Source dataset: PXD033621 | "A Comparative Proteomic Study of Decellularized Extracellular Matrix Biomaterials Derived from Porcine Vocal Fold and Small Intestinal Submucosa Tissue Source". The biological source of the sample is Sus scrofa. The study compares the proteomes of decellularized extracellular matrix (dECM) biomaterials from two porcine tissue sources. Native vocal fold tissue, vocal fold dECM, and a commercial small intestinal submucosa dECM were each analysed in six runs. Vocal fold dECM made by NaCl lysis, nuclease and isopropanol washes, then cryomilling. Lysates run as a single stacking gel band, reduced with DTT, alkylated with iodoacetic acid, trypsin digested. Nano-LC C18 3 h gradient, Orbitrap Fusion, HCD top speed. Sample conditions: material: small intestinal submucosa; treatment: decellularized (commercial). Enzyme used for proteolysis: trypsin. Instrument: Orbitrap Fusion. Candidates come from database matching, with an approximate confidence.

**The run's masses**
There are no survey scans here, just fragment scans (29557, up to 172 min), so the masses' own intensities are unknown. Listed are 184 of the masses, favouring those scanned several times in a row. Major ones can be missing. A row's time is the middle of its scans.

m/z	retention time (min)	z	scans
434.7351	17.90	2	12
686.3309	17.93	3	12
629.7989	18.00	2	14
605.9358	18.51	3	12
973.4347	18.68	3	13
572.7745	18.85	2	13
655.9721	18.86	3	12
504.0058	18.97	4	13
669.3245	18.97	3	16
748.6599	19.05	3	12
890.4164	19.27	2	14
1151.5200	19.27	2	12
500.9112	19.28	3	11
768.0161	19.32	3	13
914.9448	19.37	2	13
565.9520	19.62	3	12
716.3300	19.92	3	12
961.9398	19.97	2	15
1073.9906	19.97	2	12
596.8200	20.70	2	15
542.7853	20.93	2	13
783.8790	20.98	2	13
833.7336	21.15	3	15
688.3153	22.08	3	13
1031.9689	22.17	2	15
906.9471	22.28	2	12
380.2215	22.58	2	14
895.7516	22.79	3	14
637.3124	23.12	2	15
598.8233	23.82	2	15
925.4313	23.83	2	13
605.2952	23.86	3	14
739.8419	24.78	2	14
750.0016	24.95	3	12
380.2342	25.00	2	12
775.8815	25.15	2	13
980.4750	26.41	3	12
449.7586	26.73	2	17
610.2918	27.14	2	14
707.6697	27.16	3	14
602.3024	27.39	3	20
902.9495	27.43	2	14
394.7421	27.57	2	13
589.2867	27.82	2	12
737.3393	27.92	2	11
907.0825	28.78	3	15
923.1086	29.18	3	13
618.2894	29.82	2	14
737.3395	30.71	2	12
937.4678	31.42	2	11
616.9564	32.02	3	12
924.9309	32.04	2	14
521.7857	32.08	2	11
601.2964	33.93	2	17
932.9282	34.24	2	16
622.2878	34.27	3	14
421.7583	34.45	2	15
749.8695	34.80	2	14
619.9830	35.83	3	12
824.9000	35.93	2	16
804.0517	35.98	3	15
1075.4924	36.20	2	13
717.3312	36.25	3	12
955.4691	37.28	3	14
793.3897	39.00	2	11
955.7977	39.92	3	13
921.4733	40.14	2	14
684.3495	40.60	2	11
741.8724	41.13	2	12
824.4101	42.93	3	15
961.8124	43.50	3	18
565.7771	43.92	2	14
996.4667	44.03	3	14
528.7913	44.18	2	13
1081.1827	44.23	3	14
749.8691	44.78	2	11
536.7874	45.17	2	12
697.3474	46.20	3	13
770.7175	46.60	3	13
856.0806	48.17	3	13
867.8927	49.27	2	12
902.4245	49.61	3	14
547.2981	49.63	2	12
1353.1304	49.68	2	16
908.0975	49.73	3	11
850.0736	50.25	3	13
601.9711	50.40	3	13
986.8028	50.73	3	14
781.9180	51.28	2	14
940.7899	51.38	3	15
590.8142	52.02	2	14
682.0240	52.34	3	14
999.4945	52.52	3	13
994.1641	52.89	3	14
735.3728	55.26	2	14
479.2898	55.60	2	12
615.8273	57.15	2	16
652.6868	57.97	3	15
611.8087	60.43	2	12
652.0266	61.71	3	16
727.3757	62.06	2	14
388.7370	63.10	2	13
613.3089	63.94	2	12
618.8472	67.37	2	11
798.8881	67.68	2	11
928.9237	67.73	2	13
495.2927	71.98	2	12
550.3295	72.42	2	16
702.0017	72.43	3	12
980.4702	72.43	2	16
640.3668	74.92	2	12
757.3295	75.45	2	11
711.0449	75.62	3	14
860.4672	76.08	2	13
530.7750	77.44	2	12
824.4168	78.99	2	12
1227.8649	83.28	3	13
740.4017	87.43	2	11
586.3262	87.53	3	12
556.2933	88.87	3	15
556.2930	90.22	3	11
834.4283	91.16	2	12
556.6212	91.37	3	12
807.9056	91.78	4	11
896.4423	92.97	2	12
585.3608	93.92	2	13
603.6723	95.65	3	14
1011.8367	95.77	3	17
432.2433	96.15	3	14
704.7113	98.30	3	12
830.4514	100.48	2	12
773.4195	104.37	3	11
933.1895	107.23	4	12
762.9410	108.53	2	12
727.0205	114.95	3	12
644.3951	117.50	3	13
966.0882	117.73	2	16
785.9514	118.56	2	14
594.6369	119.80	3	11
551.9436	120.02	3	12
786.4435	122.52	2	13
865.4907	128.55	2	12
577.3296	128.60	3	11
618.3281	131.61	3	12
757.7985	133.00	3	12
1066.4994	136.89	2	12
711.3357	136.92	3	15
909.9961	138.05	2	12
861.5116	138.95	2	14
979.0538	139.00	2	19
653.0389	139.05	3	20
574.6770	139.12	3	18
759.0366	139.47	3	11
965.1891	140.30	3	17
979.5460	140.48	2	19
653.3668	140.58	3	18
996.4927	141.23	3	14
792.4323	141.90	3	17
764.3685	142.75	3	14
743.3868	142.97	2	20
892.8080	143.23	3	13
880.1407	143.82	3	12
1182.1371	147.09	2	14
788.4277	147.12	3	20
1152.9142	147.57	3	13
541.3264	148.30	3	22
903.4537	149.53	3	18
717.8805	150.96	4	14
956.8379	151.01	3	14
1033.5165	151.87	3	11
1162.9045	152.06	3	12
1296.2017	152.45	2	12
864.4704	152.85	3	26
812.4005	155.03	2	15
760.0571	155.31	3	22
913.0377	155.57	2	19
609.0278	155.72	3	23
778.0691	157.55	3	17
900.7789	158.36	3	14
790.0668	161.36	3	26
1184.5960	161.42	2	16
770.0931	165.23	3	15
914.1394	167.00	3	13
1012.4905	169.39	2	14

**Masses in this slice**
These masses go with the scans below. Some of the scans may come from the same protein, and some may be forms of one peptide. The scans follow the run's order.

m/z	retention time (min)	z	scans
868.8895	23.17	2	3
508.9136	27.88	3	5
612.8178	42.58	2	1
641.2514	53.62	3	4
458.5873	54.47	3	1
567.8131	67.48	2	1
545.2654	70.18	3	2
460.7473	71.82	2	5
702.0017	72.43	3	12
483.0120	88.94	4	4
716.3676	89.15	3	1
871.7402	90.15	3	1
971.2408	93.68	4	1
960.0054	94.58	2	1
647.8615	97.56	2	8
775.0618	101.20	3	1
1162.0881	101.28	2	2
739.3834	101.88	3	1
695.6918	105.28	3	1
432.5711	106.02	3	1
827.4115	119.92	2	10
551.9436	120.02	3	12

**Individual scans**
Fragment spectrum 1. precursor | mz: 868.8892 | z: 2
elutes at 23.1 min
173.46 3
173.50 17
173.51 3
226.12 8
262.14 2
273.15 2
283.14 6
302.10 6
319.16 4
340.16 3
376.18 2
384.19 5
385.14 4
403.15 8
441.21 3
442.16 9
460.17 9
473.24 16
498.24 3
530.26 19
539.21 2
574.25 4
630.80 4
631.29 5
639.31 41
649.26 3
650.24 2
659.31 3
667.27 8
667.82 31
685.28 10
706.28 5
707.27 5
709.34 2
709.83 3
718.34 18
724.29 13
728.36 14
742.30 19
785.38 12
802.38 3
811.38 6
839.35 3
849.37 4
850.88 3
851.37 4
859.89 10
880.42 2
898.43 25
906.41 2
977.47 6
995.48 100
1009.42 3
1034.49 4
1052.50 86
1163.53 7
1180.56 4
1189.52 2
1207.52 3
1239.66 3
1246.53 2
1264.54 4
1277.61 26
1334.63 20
Candidate: no peptide assigned

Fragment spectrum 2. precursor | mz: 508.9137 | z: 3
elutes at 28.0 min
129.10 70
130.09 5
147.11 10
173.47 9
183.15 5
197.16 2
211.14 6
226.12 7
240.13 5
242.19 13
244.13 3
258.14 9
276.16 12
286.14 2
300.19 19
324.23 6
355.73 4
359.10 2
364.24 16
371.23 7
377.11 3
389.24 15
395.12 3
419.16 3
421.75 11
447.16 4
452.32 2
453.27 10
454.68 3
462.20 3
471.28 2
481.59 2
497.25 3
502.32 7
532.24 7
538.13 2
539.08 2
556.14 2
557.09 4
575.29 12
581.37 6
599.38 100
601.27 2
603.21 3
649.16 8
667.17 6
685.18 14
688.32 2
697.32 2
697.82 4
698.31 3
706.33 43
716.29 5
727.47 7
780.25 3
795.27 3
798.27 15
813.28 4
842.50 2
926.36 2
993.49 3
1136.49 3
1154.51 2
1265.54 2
Candidate: LKEC(cm)C(triox)DKPLLEK (0.90)
Source protein: Albumin (ALB, P08835)
Fragment ions: 129.10 = y1-H2O; 130.09 = y1-NH3; 147.11 = y1; 183.15 = int(PL-CO); 211.14 = int(PL); 242.19 = b2; 244.13 = int(DK); 258.14 = y2-H2O; 276.16 = y2; 300.19 = y5²⁺; 324.23 = int(PLL); 355.73 = y6-NH3²⁺; 364.24 = y6²⁺; 371.23 = b3; 389.24 = y3; 395.12 = int(C(triox)DK); 419.16 = int(KEC(cm)); 421.75 = y7²⁺; 452.32 = int(KPLL); 453.27 = int(PLLE); 454.68 = b7-H2O²⁺; 497.25 = y8²⁺; 502.32 = y4; 532.24 = b4; 556.14 = int(C(cm)C(triox)DK); 557.09 = int(EC(cm)C(triox)D); 581.37 = y5-H2O; 599.38 = y5; 697.32 = y11-H2O²⁺; 697.82 = y11-NH3²⁺; 706.33 = y11²⁺; 727.47 = y6; 780.25 = b6-H2O; 798.27 = b6; 842.50 = y7; 926.36 = b7; 993.49 = y8; 1136.49 = b9; 1154.51 = y9; 1265.54 = y10-H2O

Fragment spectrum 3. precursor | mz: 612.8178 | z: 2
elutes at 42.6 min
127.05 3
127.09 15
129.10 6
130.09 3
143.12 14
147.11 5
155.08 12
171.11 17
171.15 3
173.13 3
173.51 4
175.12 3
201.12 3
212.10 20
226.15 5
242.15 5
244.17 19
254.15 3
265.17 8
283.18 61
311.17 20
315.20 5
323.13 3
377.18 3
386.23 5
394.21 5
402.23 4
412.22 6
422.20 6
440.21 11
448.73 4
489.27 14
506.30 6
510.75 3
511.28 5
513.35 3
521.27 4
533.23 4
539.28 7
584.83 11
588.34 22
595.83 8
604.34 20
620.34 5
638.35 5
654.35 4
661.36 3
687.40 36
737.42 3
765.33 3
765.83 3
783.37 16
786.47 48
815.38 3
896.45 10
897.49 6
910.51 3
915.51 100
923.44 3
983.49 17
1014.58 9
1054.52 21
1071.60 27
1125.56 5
Candidate: VAASIM(diox)NPYVK (0.90)
Source protein: ATP synthase peripheral stalk subunit OSCP, mitochondrial (ATP5PO, Q2EN81)
Fragment ions: 129.10 = y1-H2O; 130.09 = y1-NH3; 143.12 = a2; 147.11 = y1; 171.11 = b2; 242.15 = b3; 311.17 = b4-H2O; 440.21 = y7-NH3²⁺; 448.73 = y7²⁺; 489.27 = y4-NH3; 506.30 = y4; 620.34 = y5; 783.37 = y6; 896.45 = y7; 983.49 = y8; 1054.52 = y9; 1125.56 = y10

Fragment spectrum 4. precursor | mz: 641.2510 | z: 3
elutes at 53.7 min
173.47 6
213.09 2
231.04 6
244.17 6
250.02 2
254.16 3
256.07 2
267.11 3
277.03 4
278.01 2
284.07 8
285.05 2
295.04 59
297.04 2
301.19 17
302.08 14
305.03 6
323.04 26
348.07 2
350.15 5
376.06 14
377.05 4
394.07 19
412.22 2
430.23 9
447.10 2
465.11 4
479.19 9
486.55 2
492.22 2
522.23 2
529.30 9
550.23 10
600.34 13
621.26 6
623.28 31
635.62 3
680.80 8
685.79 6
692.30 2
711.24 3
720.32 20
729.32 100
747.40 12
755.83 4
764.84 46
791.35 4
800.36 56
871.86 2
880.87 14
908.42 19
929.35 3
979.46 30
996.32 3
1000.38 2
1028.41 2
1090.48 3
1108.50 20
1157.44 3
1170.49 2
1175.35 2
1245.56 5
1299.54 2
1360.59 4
Candidate: C(cm)C(cm)AAPDHEAC(cm)FAVEGPK (0.99)
Source protein: Albumin (ALB, P08835)
Fragment ions: 213.09 = int(PD); 244.17 = y2; 267.11 = int(HE); 295.04 = a2; 301.19 = y3; 305.03 = b2-H2O; 323.04 = b2; 350.15 = int(PDH); 376.06 = b3-H2O; 394.07 = b3; 412.22 = y4-H2O; 430.23 = y4; 447.10 = b4-H2O; 465.11 = b4; 479.19 = int(PDHE); 529.30 = y5; 550.23 = int(PDHEA); 600.34 = y6; 623.28 = y11²⁺; 680.80 = y12²⁺; 711.24 = int(PDHEAC(cm)); 720.32 = y13-H2O²⁺; 729.32 = y13²⁺; 747.40 = y7; 755.83 = y14-H2O²⁺; 764.84 = y14²⁺; 791.35 = y15-H2O²⁺; 800.36 = y15²⁺; 871.86 = y16-H2O²⁺; 880.87 = y16²⁺; 908.42 = y8; 979.46 = y9; 996.32 = b9-H2O; 1090.48 = y10-H2O; 1108.50 = y10; 1175.35 = b10; 1245.56 = y11; 1360.59 = y12

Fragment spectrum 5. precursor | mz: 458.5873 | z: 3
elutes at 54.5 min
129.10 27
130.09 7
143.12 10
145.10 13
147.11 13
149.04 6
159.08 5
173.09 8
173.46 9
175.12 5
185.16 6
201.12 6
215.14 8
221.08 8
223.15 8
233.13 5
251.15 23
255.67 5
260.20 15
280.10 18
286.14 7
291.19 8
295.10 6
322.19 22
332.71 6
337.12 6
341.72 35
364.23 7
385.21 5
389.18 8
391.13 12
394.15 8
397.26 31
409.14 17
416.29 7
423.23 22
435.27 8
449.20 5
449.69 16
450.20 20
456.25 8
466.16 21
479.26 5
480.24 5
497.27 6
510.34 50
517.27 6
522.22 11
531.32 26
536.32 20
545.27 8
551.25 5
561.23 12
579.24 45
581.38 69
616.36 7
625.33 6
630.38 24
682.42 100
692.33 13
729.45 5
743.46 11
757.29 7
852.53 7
Candidate: C(triox)KELGITALHIK (0.90)
Source protein: Small ribosomal subunit protein uS11 (RPS14, A0A287BHE7)
Fragment ions: 129.10 = y1-H2O; 130.09 = y1-NH3; 145.10 = int(TA-CO); 147.11 = y1; 173.09 = int(TA); 215.14 = int(IT); 223.15 = int(LH-CO); 251.15 = int(LH); 255.67 = y4²⁺; 260.20 = y2; 280.10 = b2; 291.19 = y5²⁺; 322.19 = int(ALH); 332.71 = y6-H2O²⁺; 341.72 = y6²⁺; 364.23 = int(LHI); 391.13 = b3-H2O; 397.26 = y3; 409.14 = b3; 423.23 = int(TALH); 435.27 = int(ALHI); 480.24 = b9-H2O²⁺; 510.34 = y4; 522.22 = b4; 551.25 = a5; 561.23 = b5-H2O; 579.24 = b5; 581.38 = y5; 682.42 = y6; 692.33 = b6; 852.53 = y8

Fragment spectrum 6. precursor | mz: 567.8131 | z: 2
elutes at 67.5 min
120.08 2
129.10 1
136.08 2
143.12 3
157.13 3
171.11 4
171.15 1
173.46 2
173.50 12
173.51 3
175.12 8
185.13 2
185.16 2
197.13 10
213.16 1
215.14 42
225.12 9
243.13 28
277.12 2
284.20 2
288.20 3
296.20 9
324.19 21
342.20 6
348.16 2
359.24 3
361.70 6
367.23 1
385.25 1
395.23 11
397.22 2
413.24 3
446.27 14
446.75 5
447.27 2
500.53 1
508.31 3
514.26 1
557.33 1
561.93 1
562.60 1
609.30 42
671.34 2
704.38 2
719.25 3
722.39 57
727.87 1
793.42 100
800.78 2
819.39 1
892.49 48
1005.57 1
Candidate: ELVALM(diox)SAIR (0.90)
Source protein: Leukotriene A(4) hydrolase (LTA4H, A0A8D0PU24)
Fragment ions: 143.12 = int(VA-CO); 157.13 = int(AL-CO); 171.11 = int(VA); 175.12 = y1; 185.13 = int(AL); 185.16 = int(LV-CO); 213.16 = int(LV); 215.14 = a2; 225.12 = b2-H2O; 243.13 = b2; 277.12 = int(LM(diox)); 284.20 = int(LVA); 288.20 = y2; 324.19 = b3-H2O; 342.20 = b3; 348.16 = int(ALM(diox)); 359.24 = y3; 361.70 = y6²⁺; 395.23 = b4-H2O; 397.22 = y7²⁺; 413.24 = b4; 446.27 = y4; 446.75 = y8²⁺; 508.31 = b5-H2O; 609.30 = y5; 671.34 = b6-H2O; 722.39 = y6; 793.42 = y7; 892.49 = y8; 1005.57 = y9

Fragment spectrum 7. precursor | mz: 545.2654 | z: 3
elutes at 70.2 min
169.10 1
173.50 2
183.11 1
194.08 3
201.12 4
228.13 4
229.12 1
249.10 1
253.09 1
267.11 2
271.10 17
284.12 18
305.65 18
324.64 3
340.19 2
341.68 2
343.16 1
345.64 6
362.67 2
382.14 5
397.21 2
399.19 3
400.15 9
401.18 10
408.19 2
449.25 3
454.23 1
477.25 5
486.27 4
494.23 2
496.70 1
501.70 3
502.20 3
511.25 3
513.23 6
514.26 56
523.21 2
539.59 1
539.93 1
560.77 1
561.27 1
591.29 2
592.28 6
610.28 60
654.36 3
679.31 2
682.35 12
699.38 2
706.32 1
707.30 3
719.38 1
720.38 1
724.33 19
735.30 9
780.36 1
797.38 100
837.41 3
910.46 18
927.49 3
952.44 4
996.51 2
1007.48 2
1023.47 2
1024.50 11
Candidate: RDELPADLNPLEHD (0.99)
Source protein: Albumin (ALB, P08835)
Fragment ions: 169.10 = int(PA); 201.12 = int(DL-CO); 228.13 = int(LN); 229.12 = int(DL); 249.10 = int(EH-H2O); 253.09 = y2-H2O; 267.11 = int(EH); 271.10 = y2; 284.12 = int(PAD); 305.65 = y5²⁺; 340.19 = int(ELP); 341.68 = b6²⁺; 343.16 = int(DLN); 362.67 = y6²⁺; 382.14 = y3-H2O; 397.21 = int(LPAD); 399.19 = b7²⁺; 400.15 = y3; 401.18 = b3; 454.23 = int(NPLE); 477.25 = int(PLEH); 486.27 = a4; 511.25 = int(PADLN); 513.23 = y4; 514.26 = b4; 539.59 = parent-NH3³⁺; 539.93 = parent-NH3³⁺ M+1; 560.77 = y10²⁺; 561.27 = y10²⁺ M+1; 592.28 = y5-H2O; 610.28 = y5; 654.36 = a6; 682.35 = b6; 706.32 = y6-H2O; 707.30 = y6-NH3; 724.33 = y6; 780.36 = b7-NH3; 797.38 = b7; 837.41 = y7; 910.46 = b8; 952.44 = y8; 996.51 = a9; 1007.48 = b9-NH3; 1023.47 = y9; 1024.50 = b9

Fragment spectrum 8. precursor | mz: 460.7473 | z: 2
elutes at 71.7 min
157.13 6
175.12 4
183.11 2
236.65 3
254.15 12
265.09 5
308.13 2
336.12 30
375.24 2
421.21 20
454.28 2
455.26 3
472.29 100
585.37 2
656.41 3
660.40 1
Candidate: LC(triox)AIPSLR (0.90)
Source protein: Albumin (ALB, P08835)
Fragment ions: 175.12 = y1; 236.65 = y4²⁺; 265.09 = b2; 308.13 = a3; 336.12 = b3; 375.24 = y3; 454.28 = y4-H2O; 455.26 = y4-NH3; 472.29 = y4; 585.37 = y5; 656.41 = y6

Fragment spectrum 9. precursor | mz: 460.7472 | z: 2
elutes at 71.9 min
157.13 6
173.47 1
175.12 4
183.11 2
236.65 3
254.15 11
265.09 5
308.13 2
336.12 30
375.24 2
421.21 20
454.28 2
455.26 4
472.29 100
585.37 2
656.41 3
Same precursor as scan 8 and at about the same time. Recurring here: scan 8's b2, b3, y1, y3, y4, y4²⁺, y5 and y6.
Candidate: LC(triox)AIPSLR (0.90)
Source protein: Albumin (ALB, P08835)
Fragment ions: 175.12 = y1; 236.65 = y4²⁺; 265.09 = b2; 308.13 = a3; 336.12 = b3; 375.24 = y3; 454.28 = y4-H2O; 455.26 = y4-NH3; 472.29 = y4; 585.37 = y5; 656.41 = y6

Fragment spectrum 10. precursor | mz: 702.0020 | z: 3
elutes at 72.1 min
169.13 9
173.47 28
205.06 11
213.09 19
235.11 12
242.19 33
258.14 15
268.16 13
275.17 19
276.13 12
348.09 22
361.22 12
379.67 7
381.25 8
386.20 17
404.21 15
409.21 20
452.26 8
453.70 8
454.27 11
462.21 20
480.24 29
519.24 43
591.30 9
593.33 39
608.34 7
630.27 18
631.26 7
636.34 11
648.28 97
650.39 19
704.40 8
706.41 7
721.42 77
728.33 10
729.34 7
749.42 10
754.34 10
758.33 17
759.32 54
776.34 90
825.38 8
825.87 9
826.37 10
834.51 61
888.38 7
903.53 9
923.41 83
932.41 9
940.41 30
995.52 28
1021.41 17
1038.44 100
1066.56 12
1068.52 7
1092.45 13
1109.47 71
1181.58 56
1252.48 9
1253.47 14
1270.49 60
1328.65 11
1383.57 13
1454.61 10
Candidate: LKPDPVALC(cm)ADFQEDEQK (0.99)
Source protein: Albumin (ALB, P08835)
Fragment ions: 213.09 = int(PD); 242.19 = b2; 258.14 = y2-NH3; 268.16 = int(PVA); 275.17 = y2; 276.13 = int(FQ); 348.09 = int(C(cm)AD); 361.22 = b7²⁺; 379.67 = y6-H2O²⁺; 381.25 = int(PVAL); 386.20 = y3-H2O; 404.21 = y3; 409.21 = int(PDPV); 453.70 = y7-NH3²⁺; 454.27 = b4; 462.21 = y7²⁺; 480.24 = int(PDPVA); 519.24 = y4; 591.30 = b11²⁺; 593.33 = int(PDPVAL); 630.27 = y5-H2O; 631.26 = y5-NH3; 648.28 = y5; 650.39 = b6; 704.40 = b7-NH3; 721.42 = b7; 758.33 = y6-H2O; 759.32 = y6-NH3; 776.34 = y6; 825.87 = y14²⁺; 826.37 = y14²⁺ M+1; 834.51 = b8; 923.41 = y7; 995.52 = b9; 1021.41 = y8-NH3; 1038.44 = y8; 1066.56 = b10; 1092.45 = y9-NH3; 1109.47 = y9; 1181.58 = b11; 1252.48 = y10-H2O; 1253.47 = y10-NH3; 1270.49 = y10; 1328.65 = b12; 1383.57 = y11; 1454.61 = y12

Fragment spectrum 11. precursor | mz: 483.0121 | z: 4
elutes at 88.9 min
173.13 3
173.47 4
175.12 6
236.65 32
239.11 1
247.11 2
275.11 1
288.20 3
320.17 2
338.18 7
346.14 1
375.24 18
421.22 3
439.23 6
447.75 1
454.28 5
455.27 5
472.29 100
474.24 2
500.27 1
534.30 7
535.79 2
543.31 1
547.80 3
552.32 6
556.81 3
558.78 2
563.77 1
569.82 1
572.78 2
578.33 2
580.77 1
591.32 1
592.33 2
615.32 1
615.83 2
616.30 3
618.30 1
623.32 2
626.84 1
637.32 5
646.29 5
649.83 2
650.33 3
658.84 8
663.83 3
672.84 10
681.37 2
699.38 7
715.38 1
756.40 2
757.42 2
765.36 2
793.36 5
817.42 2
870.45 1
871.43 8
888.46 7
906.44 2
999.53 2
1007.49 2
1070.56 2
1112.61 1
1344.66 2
Relative to scan 8, the neutral mass is about 1008.54 Da heavier. Recurring here: that scan's y1, y3, y4 and y4²⁺. Moved by the same mass: scan 8's b3 to 1344.66 (b12 here).
Candidate: SIHTLFGDKLC(cm)AIPSLR (0.99)
Source protein: Albumin (ALB, P08835)
Fragment ions: 173.13 = a2; 175.12 = y1; 236.65 = y4²⁺; 239.11 = int(HT); 247.11 = int(LC(cm)-CO); 275.11 = int(LC(cm)); 288.20 = y2; 320.17 = b3-H2O; 338.18 = b3; 346.14 = int(LC(cm)A); 375.24 = y3; 421.22 = b4-H2O; 439.23 = b4; 454.28 = y4-H2O; 455.27 = y4-NH3; 472.29 = y4; 474.24 = int(KLC(cm)A); 500.27 = b9²⁺; 534.30 = b5-H2O; 547.80 = b10-H2O²⁺; 552.32 = b5; 556.81 = b10²⁺; 615.83 = y11²⁺; 637.32 = b11²⁺; 663.83 = b12-H2O²⁺; 672.84 = b12²⁺; 681.37 = b6-H2O; 699.38 = b6; 756.40 = b7; 817.42 = y7; 871.43 = b8; 999.53 = b9; 1112.61 = b10; 1344.66 = b12

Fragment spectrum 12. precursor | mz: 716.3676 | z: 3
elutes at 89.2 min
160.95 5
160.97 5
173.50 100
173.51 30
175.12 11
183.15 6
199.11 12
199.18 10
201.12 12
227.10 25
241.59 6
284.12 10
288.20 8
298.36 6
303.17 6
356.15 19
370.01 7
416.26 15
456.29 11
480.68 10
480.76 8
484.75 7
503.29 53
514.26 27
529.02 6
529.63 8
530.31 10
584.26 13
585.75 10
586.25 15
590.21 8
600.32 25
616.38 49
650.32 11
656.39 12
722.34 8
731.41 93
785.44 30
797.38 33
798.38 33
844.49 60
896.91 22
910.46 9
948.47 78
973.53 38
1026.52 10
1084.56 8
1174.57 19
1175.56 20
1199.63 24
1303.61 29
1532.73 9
Candidate: KLDVSIEM(diox)PEELDISQLR (0.90)
Source protein: Ubiquitin carboxyl-terminal hydrolase 5 (USP5, A0A8D0WW96)
Fragment ions: 175.12 = y1; 199.11 = int(PE-CO); 201.12 = int(SI); 227.10 = int(PE); 288.20 = y2; 356.15 = int(PEE); 416.26 = y3; 456.29 = b4; 503.29 = y4; 514.26 = b9-H2O²⁺; 584.26 = int(PEELD); 600.32 = y10²⁺; 616.38 = y5; 656.39 = b6; 731.41 = y6; 785.44 = b7; 844.49 = y7; 948.47 = b8; 973.53 = y8; 1084.56 = y9-H2O; 1174.57 = b10; 1199.63 = y10; 1303.61 = b11

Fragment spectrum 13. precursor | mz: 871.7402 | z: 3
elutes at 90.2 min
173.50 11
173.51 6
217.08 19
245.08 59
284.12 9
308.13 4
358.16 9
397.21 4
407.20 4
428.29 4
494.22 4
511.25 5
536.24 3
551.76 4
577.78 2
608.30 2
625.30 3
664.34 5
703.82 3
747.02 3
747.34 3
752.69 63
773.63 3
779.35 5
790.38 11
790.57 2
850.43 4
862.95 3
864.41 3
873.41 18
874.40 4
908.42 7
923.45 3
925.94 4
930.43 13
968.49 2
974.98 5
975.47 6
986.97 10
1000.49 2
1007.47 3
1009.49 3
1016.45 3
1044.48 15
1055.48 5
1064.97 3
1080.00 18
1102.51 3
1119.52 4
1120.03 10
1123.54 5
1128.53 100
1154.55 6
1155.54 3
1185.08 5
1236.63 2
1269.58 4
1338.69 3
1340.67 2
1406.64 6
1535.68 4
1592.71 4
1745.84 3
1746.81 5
Candidate: DELPADLNPLEHDFVEDKEVC(cm)K (0.99)
Source protein: Albumin (ALB, P08835)
Fragment ions: 217.08 = a2; 245.08 = b2; 284.12 = int(PAD); 308.13 = y2; 358.16 = b3; 407.20 = y3; 511.25 = int(PADLN); 536.24 = y4; 577.78 = y9²⁺; 608.30 = int(PADLNP); 664.34 = y5; 703.82 = y11²⁺; 752.69 = y19³⁺; 779.35 = y6; 790.38 = y20³⁺; 864.41 = y14-H2O²⁺; 873.41 = y14²⁺; 908.42 = y7; 930.43 = y15²⁺; 986.97 = y16²⁺; 1007.47 = y8; 1044.48 = y17²⁺; 1080.00 = y18²⁺; 1119.52 = y19-H2O²⁺; 1120.03 = y19-NH3²⁺; 1128.53 = y19²⁺; 1154.55 = y9; 1185.08 = y20²⁺; 1269.58 = y10; 1406.64 = y11; 1535.68 = y12; 1745.84 = y14

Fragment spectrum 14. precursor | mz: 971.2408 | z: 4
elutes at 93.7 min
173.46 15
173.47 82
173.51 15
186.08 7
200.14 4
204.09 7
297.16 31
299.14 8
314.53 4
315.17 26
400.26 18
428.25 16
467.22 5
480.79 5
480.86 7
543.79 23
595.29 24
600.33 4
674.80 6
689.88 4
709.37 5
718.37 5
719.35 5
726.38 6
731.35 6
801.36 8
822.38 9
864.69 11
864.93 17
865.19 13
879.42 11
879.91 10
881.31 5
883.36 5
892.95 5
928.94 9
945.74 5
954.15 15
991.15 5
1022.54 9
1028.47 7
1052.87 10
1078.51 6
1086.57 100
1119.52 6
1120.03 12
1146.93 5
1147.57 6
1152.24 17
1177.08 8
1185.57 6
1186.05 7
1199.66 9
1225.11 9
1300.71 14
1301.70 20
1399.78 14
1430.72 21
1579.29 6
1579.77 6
Candidate: VTNLPSNPAQPQADGDDAHEAQLLVTLPASLHYSGVR (0.90)
Source protein: Integrin alpha-7 (A0A480F2Z2)
Fragment ions: 297.16 = b3-H2O; 299.14 = int(PSN); 315.17 = b3; 400.26 = a4; 428.25 = b4; 467.22 = int(PSNPA); 543.79 = y10²⁺; 595.29 = int(PSNPAQ); 600.33 = y11²⁺; 718.37 = y6; 726.38 = b7; 954.15 = y27³⁺; 1022.54 = b10; 1052.87 = y30³⁺; 1086.57 = y10; 1152.24 = y33³⁺; 1199.66 = y11; 1300.71 = y12; 1399.78 = y13; 1430.72 = y27²⁺

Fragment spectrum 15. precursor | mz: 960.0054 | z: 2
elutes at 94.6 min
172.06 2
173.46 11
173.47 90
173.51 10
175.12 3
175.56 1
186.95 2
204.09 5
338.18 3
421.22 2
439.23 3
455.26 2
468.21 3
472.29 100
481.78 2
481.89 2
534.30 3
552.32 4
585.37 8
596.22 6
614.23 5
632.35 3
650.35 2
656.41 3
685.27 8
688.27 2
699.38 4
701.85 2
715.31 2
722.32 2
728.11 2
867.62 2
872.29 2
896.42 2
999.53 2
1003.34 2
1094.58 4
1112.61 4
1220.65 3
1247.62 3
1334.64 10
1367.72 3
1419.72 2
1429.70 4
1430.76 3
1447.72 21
Compared with scan 11, this peptide measures about 10.02 Da lighter. The peaks in common include scan 11's b3, b4, b5, b6, b9, b10, y1 and y4. Moved by the same mass: scan 11's b12 to 1334.64.
Candidate: SIHTLFGDKLC(triox)AIPSLR (0.90)
Source protein: Albumin (ALB, P08835)
Fragment ions: 175.12 = y1; 338.18 = b3; 421.22 = b4-H2O; 439.23 = b4; 455.26 = y4-NH3; 472.29 = y4; 534.30 = b5-H2O; 552.32 = b5; 585.37 = y5; 656.41 = y6; 699.38 = b6; 999.53 = b9; 1094.58 = b10-H2O; 1112.61 = b10; 1220.65 = y11; 1334.64 = b12; 1367.72 = y12; 1419.72 = a13; 1429.70 = b13-H2O; 1447.72 = b13

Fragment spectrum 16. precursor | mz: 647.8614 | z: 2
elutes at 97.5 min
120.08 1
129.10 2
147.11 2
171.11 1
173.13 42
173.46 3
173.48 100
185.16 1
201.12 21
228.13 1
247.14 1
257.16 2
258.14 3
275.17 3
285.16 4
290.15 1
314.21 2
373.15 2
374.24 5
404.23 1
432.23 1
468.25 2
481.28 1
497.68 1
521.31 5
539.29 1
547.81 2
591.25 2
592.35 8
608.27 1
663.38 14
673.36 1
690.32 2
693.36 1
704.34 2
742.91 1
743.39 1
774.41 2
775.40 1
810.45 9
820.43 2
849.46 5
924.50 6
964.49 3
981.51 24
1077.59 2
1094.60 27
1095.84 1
Candidate: TVLGNFAAFVQK (0.99)
Source protein: Albumin (ALB, P08835)
Fragment ions: 120.08 = immonium F; 129.10 = y1-H2O; 147.11 = y1; 171.11 = int(LG); 173.13 = a2; 201.12 = b2; 228.13 = int(VQ); 247.14 = int(FV); 257.16 = y2-H2O; 258.14 = y2-NH3; 275.17 = y2; 285.16 = int(LGN); 290.15 = int(FAA); 314.21 = b3; 374.24 = y3; 432.23 = int(LGNF); 468.25 = b5-NH3; 521.31 = y4; 539.29 = y10-NH3²⁺; 547.81 = y10²⁺; 592.35 = y5; 663.38 = y6; 774.41 = b8; 810.45 = y7; 924.50 = y8; 964.49 = y9-NH3; 981.51 = y9; 1094.60 = y10

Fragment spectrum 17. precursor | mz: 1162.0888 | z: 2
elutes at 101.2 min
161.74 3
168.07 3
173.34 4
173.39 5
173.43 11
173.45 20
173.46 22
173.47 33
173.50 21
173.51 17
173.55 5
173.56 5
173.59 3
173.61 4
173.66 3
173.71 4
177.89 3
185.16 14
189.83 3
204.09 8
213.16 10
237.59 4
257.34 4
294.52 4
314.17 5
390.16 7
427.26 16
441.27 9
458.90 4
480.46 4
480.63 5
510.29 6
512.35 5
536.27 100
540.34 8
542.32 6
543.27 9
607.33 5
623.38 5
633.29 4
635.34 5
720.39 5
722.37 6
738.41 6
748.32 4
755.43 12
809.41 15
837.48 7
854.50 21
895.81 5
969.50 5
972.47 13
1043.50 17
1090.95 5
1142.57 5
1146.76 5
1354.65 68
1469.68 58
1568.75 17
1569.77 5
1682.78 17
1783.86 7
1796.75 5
Candidate: LVVDLTNVDPDVAYSSVPYEK (0.99)
Source protein: Leukotriene A(4) hydrolase (LTA4H, A0A8D0PU24)
Fragment ions: 185.16 = a2; 213.16 = b2; 314.17 = int(VVD); 390.16 = int(PYE); 427.26 = b4; 512.35 = a5; 536.27 = y4; 540.34 = b5; 623.38 = b6-H2O; 635.34 = y5; 722.37 = y6; 738.41 = b7-NH3; 755.43 = b7; 809.41 = y7; 837.48 = b8-NH3; 854.50 = b8; 972.47 = y8; 1043.50 = y9; 1142.57 = y10; 1354.65 = y12; 1469.68 = y13; 1568.75 = y14; 1682.78 = y15

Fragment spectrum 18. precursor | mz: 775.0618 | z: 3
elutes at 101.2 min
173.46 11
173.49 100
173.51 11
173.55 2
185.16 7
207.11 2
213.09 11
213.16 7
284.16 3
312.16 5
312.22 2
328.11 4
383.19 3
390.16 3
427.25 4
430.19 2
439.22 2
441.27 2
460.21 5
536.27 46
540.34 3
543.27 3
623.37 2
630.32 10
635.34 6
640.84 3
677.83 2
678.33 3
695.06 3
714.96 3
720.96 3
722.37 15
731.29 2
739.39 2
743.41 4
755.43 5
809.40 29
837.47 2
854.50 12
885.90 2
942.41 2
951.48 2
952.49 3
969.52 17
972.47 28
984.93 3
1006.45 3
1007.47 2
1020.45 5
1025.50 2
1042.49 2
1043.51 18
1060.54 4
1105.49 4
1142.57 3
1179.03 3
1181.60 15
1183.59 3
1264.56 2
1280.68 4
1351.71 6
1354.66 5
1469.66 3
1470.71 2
Same neutral mass as scan 17, at another charge and at about the same time. Recurring here: scan 17's y5, y6, y7, y8, y9, y10, y12 and y13.
Candidate: LVVDLTNVDPDVAYSSVPYEK (0.99)
Source protein: Leukotriene A(4) hydrolase (LTA4H, A0A8D0PU24)
Fragment ions: 185.16 = a2; 213.09 = int(DP); 213.16 = b2; 284.16 = int(SVP); 312.16 = int(VDP); 312.22 = b3; 328.11 = int(DPD); 383.19 = int(PDVA); 390.16 = int(PYE); 427.25 = b4; 430.19 = int(TNVD); 439.22 = y3; 536.27 = y4; 540.34 = b5; 623.37 = b6-H2O; 635.34 = y5; 677.83 = y12²⁺; 722.37 = y6; 755.43 = b7; 809.40 = y7; 837.47 = b8-NH3; 854.50 = b8; 952.49 = b9-NH3; 969.52 = b9; 972.47 = y8; 1025.50 = y9-H2O; 1043.51 = y9; 1142.57 = y10; 1181.60 = b11; 1280.68 = b12; 1351.71 = b13; 1354.66 = y12; 1469.66 = y13

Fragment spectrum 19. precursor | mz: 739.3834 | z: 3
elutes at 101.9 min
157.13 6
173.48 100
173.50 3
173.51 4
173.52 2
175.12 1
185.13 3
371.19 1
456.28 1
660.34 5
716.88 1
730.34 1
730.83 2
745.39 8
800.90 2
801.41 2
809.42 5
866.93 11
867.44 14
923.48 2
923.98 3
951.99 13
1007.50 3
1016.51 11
Candidate: ALEGLDQGITEILM(diox)NRPSAR (0.35)
Source protein: Enoyl-CoA hydratase domain containing 2 (ECHDC2, A0A5G2R939), if the peptide is right
Fragment ions: 157.13 = a2; 175.12 = y1; 185.13 = b2; 371.19 = b4; 660.34 = y11²⁺; 716.88 = y12²⁺; 745.39 = y13²⁺; 800.90 = y14-NH3²⁺; 801.41 = y14-NH3²⁺ M+1; 809.42 = y14²⁺; 866.93 = y15²⁺; 867.44 = y15²⁺ M+1; 923.48 = y16²⁺; 923.98 = y16²⁺ M+1; 951.99 = y17²⁺; 1007.50 = y18-H2O²⁺; 1016.51 = y18²⁺

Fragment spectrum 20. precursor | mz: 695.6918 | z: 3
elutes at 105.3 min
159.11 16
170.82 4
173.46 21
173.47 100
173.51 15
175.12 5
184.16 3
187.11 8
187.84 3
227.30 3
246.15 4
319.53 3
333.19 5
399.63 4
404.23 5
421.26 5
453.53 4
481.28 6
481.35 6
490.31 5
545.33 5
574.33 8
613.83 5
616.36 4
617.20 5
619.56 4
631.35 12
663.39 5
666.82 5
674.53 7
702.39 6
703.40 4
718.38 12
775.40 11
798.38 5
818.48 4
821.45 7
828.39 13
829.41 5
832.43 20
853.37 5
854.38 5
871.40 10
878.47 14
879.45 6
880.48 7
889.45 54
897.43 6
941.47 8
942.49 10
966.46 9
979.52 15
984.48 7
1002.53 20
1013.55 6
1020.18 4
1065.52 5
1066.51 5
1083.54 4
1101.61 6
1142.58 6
Candidate: SVATSFDYLVIGGGSGGLASAR (0.99)
Source protein: Glutathione reductase (GSR, A0A8D1Q9F8)
Fragment ions: 159.11 = a2; 175.12 = y1; 187.11 = b2; 246.15 = y2; 333.19 = y3; 404.23 = y4; 574.33 = y6; 631.35 = y7; 718.38 = y8; 775.40 = y9; 832.43 = y10; 853.37 = b8-H2O; 854.38 = b8-H2O M+1; 889.45 = y11; 941.47 = y20-NH3²⁺; 966.46 = b9-H2O; 984.48 = b9; 1002.53 = y12; 1065.52 = b10-H2O; 1083.54 = b10; 1101.61 = y13

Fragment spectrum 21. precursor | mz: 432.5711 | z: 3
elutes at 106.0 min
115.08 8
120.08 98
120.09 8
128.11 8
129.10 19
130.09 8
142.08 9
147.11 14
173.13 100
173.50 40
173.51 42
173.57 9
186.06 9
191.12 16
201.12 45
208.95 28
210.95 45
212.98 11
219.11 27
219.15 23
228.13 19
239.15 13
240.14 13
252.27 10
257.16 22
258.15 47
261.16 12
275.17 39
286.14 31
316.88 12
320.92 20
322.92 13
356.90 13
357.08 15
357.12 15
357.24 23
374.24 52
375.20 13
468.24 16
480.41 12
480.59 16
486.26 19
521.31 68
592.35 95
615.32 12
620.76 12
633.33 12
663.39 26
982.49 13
Relative to scan 16, this peptide measures about 0.98 Da heavier. The peaks in common include that scan's b2, y1, y2, y3, y4, y5 and y6.
Candidate: TVLGN(deam)FAAFVQK (0.98)
Source protein: Albumin (ALB, P08835)
Fragment ions: 120.08 = immonium F; 129.10 = y1-H2O; 130.09 = y1-NH3; 147.11 = y1; 173.13 = a2; 191.12 = int(FA-CO); 201.12 = b2; 219.11 = int(FA); 228.13 = int(VQ); 257.16 = y2-H2O; 258.15 = y2-NH3; 261.16 = y4²⁺; 275.17 = y2; 286.14 = int(LGN(deam)); 374.24 = y3; 486.26 = b5; 521.31 = y4; 592.35 = y5; 615.32 = b6-H2O; 633.33 = b6; 663.39 = y6

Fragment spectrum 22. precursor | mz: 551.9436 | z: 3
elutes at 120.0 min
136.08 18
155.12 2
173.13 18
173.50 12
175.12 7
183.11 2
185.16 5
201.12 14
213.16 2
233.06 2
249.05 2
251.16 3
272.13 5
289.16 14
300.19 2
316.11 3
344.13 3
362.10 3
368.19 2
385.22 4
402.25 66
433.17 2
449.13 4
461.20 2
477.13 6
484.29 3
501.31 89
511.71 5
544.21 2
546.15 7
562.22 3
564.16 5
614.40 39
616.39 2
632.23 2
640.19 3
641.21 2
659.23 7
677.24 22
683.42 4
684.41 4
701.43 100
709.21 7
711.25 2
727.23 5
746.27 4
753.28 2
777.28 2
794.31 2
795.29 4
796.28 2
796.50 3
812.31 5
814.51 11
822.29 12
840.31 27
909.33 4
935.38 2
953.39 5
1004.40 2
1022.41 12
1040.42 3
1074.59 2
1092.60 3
Candidate: LSC(cm)AEDYLSLVLNR (0.99)
Source protein: Albumin (ALB, P08835)
Fragment ions: 136.08 = immonium Y; 173.13 = a2; 175.12 = y1; 183.11 = b2-H2O; 185.16 = int(LV-CO); 201.12 = b2; 213.16 = int(LV); 233.06 = int(C(cm)A); 249.05 = int(SC(cm)); 251.16 = y4²⁺; 272.13 = y2-NH3; 289.16 = y2; 300.19 = int(SLV); 316.11 = int(AED); 344.13 = b3-H2O; 362.10 = int(C(cm)AE); 385.22 = y3-NH3; 402.25 = y3; 433.17 = b4; 449.13 = int(SC(cm)AE); 477.13 = int(C(cm)AED); 484.29 = y4-NH3; 501.31 = y4; 544.21 = b5-H2O; 562.22 = b5; 614.40 = y5; 659.23 = b6-H2O; 677.24 = b6; 683.42 = y6-H2O; 701.43 = y6; 796.50 = y7-H2O; 812.31 = a7; 814.51 = y7; 822.29 = b7-H2O; 840.31 = b7; 935.38 = b8-H2O; 953.39 = b8; 1022.41 = b9-H2O; 1040.42 = b9; 1074.59 = y9-H2O; 1092.60 = y9

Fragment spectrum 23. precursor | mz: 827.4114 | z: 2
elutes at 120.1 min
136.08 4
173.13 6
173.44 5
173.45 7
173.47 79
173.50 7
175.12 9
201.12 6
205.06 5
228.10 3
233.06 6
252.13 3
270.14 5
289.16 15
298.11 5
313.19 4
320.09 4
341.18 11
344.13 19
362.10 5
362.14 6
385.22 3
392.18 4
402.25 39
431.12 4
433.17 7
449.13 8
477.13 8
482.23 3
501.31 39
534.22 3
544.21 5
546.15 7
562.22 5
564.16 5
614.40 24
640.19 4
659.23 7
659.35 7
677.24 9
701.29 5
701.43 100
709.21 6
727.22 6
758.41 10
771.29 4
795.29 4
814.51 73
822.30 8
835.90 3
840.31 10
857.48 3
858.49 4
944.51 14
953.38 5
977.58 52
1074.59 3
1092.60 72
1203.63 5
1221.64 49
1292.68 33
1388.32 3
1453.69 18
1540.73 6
Same neutral mass as scan 22, in a different charge state and at about the same time. The peaks in common include that scan's y1, y2, y3, y4, y5, y6, y7 and y9.
Candidate: LSC(cm)AEDYLSLVLNR (0.99)
Source protein: Albumin (ALB, P08835)
Fragment ions: 136.08 = immonium Y; 173.13 = a2; 175.12 = y1; 201.12 = b2; 205.06 = int(C(cm)A-CO); 233.06 = int(C(cm)A); 289.16 = y2; 320.09 = int(SC(cm)A); 344.13 = b3-H2O; 362.10 = int(C(cm)AE); 362.14 = b3; 385.22 = y3-NH3; 392.18 = int(DYL); 402.25 = y3; 433.17 = b4; 449.13 = int(SC(cm)AE); 477.13 = int(C(cm)AED); 501.31 = y4; 534.22 = a5; 544.21 = b5-H2O; 562.22 = b5; 614.40 = y5; 659.23 = b6-H2O; 677.24 = b6; 701.43 = y6; 814.51 = y7; 822.30 = b7-H2O; 840.31 = b7; 953.38 = b8; 977.58 = y8; 1074.59 = y9-H2O; 1092.60 = y9; 1203.63 = y10-H2O; 1221.64 = y10; 1292.68 = y11; 1453.69 = y12; 1540.73 = y13

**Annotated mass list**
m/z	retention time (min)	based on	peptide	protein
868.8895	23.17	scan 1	unassigned	-
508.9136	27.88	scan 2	LKEC(cm)C(triox)DKPLLEK	ALB
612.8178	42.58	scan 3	VAASIM(diox)NPYVK	ATP5PO
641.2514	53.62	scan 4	C(cm)C(cm)AAPDHEAC(cm)FAVEGPK	ALB
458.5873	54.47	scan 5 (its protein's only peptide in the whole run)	C(triox)KELGITALHIK	RPS14 (rests on one peptide)
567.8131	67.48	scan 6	ELVALM(diox)SAIR	LTA4H
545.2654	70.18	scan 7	RDELPADLNPLEHD	ALB
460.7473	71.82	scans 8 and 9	LC(triox)AIPSLR	ALB
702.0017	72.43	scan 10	LKPDPVALC(cm)ADFQEDEQK	ALB
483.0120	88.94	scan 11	SIHTLFGDKLC(cm)AIPSLR	ALB
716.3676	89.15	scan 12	KLDVSIEM(diox)PEELDISQLR	USP5
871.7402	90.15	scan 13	DELPADLNPLEHDFVEDKEVC(cm)K	ALB
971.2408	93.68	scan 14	VTNLPSNPAQPQADGDDAHEAQLLVTLPASLHYSGVR	Integrin alpha-7 (A0A480F2Z2)
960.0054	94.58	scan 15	SIHTLFGDKLC(triox)AIPSLR	ALB
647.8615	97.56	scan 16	TVLGNFAAFVQK	ALB
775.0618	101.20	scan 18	LVVDLTNVDPDVAYSSVPYEK	LTA4H
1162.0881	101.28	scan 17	LVVDLTNVDPDVAYSSVPYEK	LTA4H
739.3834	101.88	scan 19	ALEGLDQGITEILM(diox)NRPSAR (only a guess)	ECHDC2, if the peptide is right
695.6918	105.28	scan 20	SVATSFDYLVIGGGSGGLASAR	GSR
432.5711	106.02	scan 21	TVLGN(deam)FAAFVQK	ALB
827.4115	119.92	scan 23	LSC(cm)AEDYLSLVLNR	ALB
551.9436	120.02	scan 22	LSC(cm)AEDYLSLVLNR	ALB

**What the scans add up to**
- Scans 2, 4, 7, 8, 9, 10, 11, 13, 15, 16, 21, 22 and 23: 9 peptides of Albumin (ALB, P08835). These scans cover residues 89-105, 139-156, 298-309, 318-340, 469-482 and 569-597 of its 607 residues.
- Scans 6, 17 and 18: 2 peptides of Leukotriene A(4) hydrolase (LTA4H, A0A8D0PU24). These scans cover residues 166-175 and 367-387 of its 612 residues.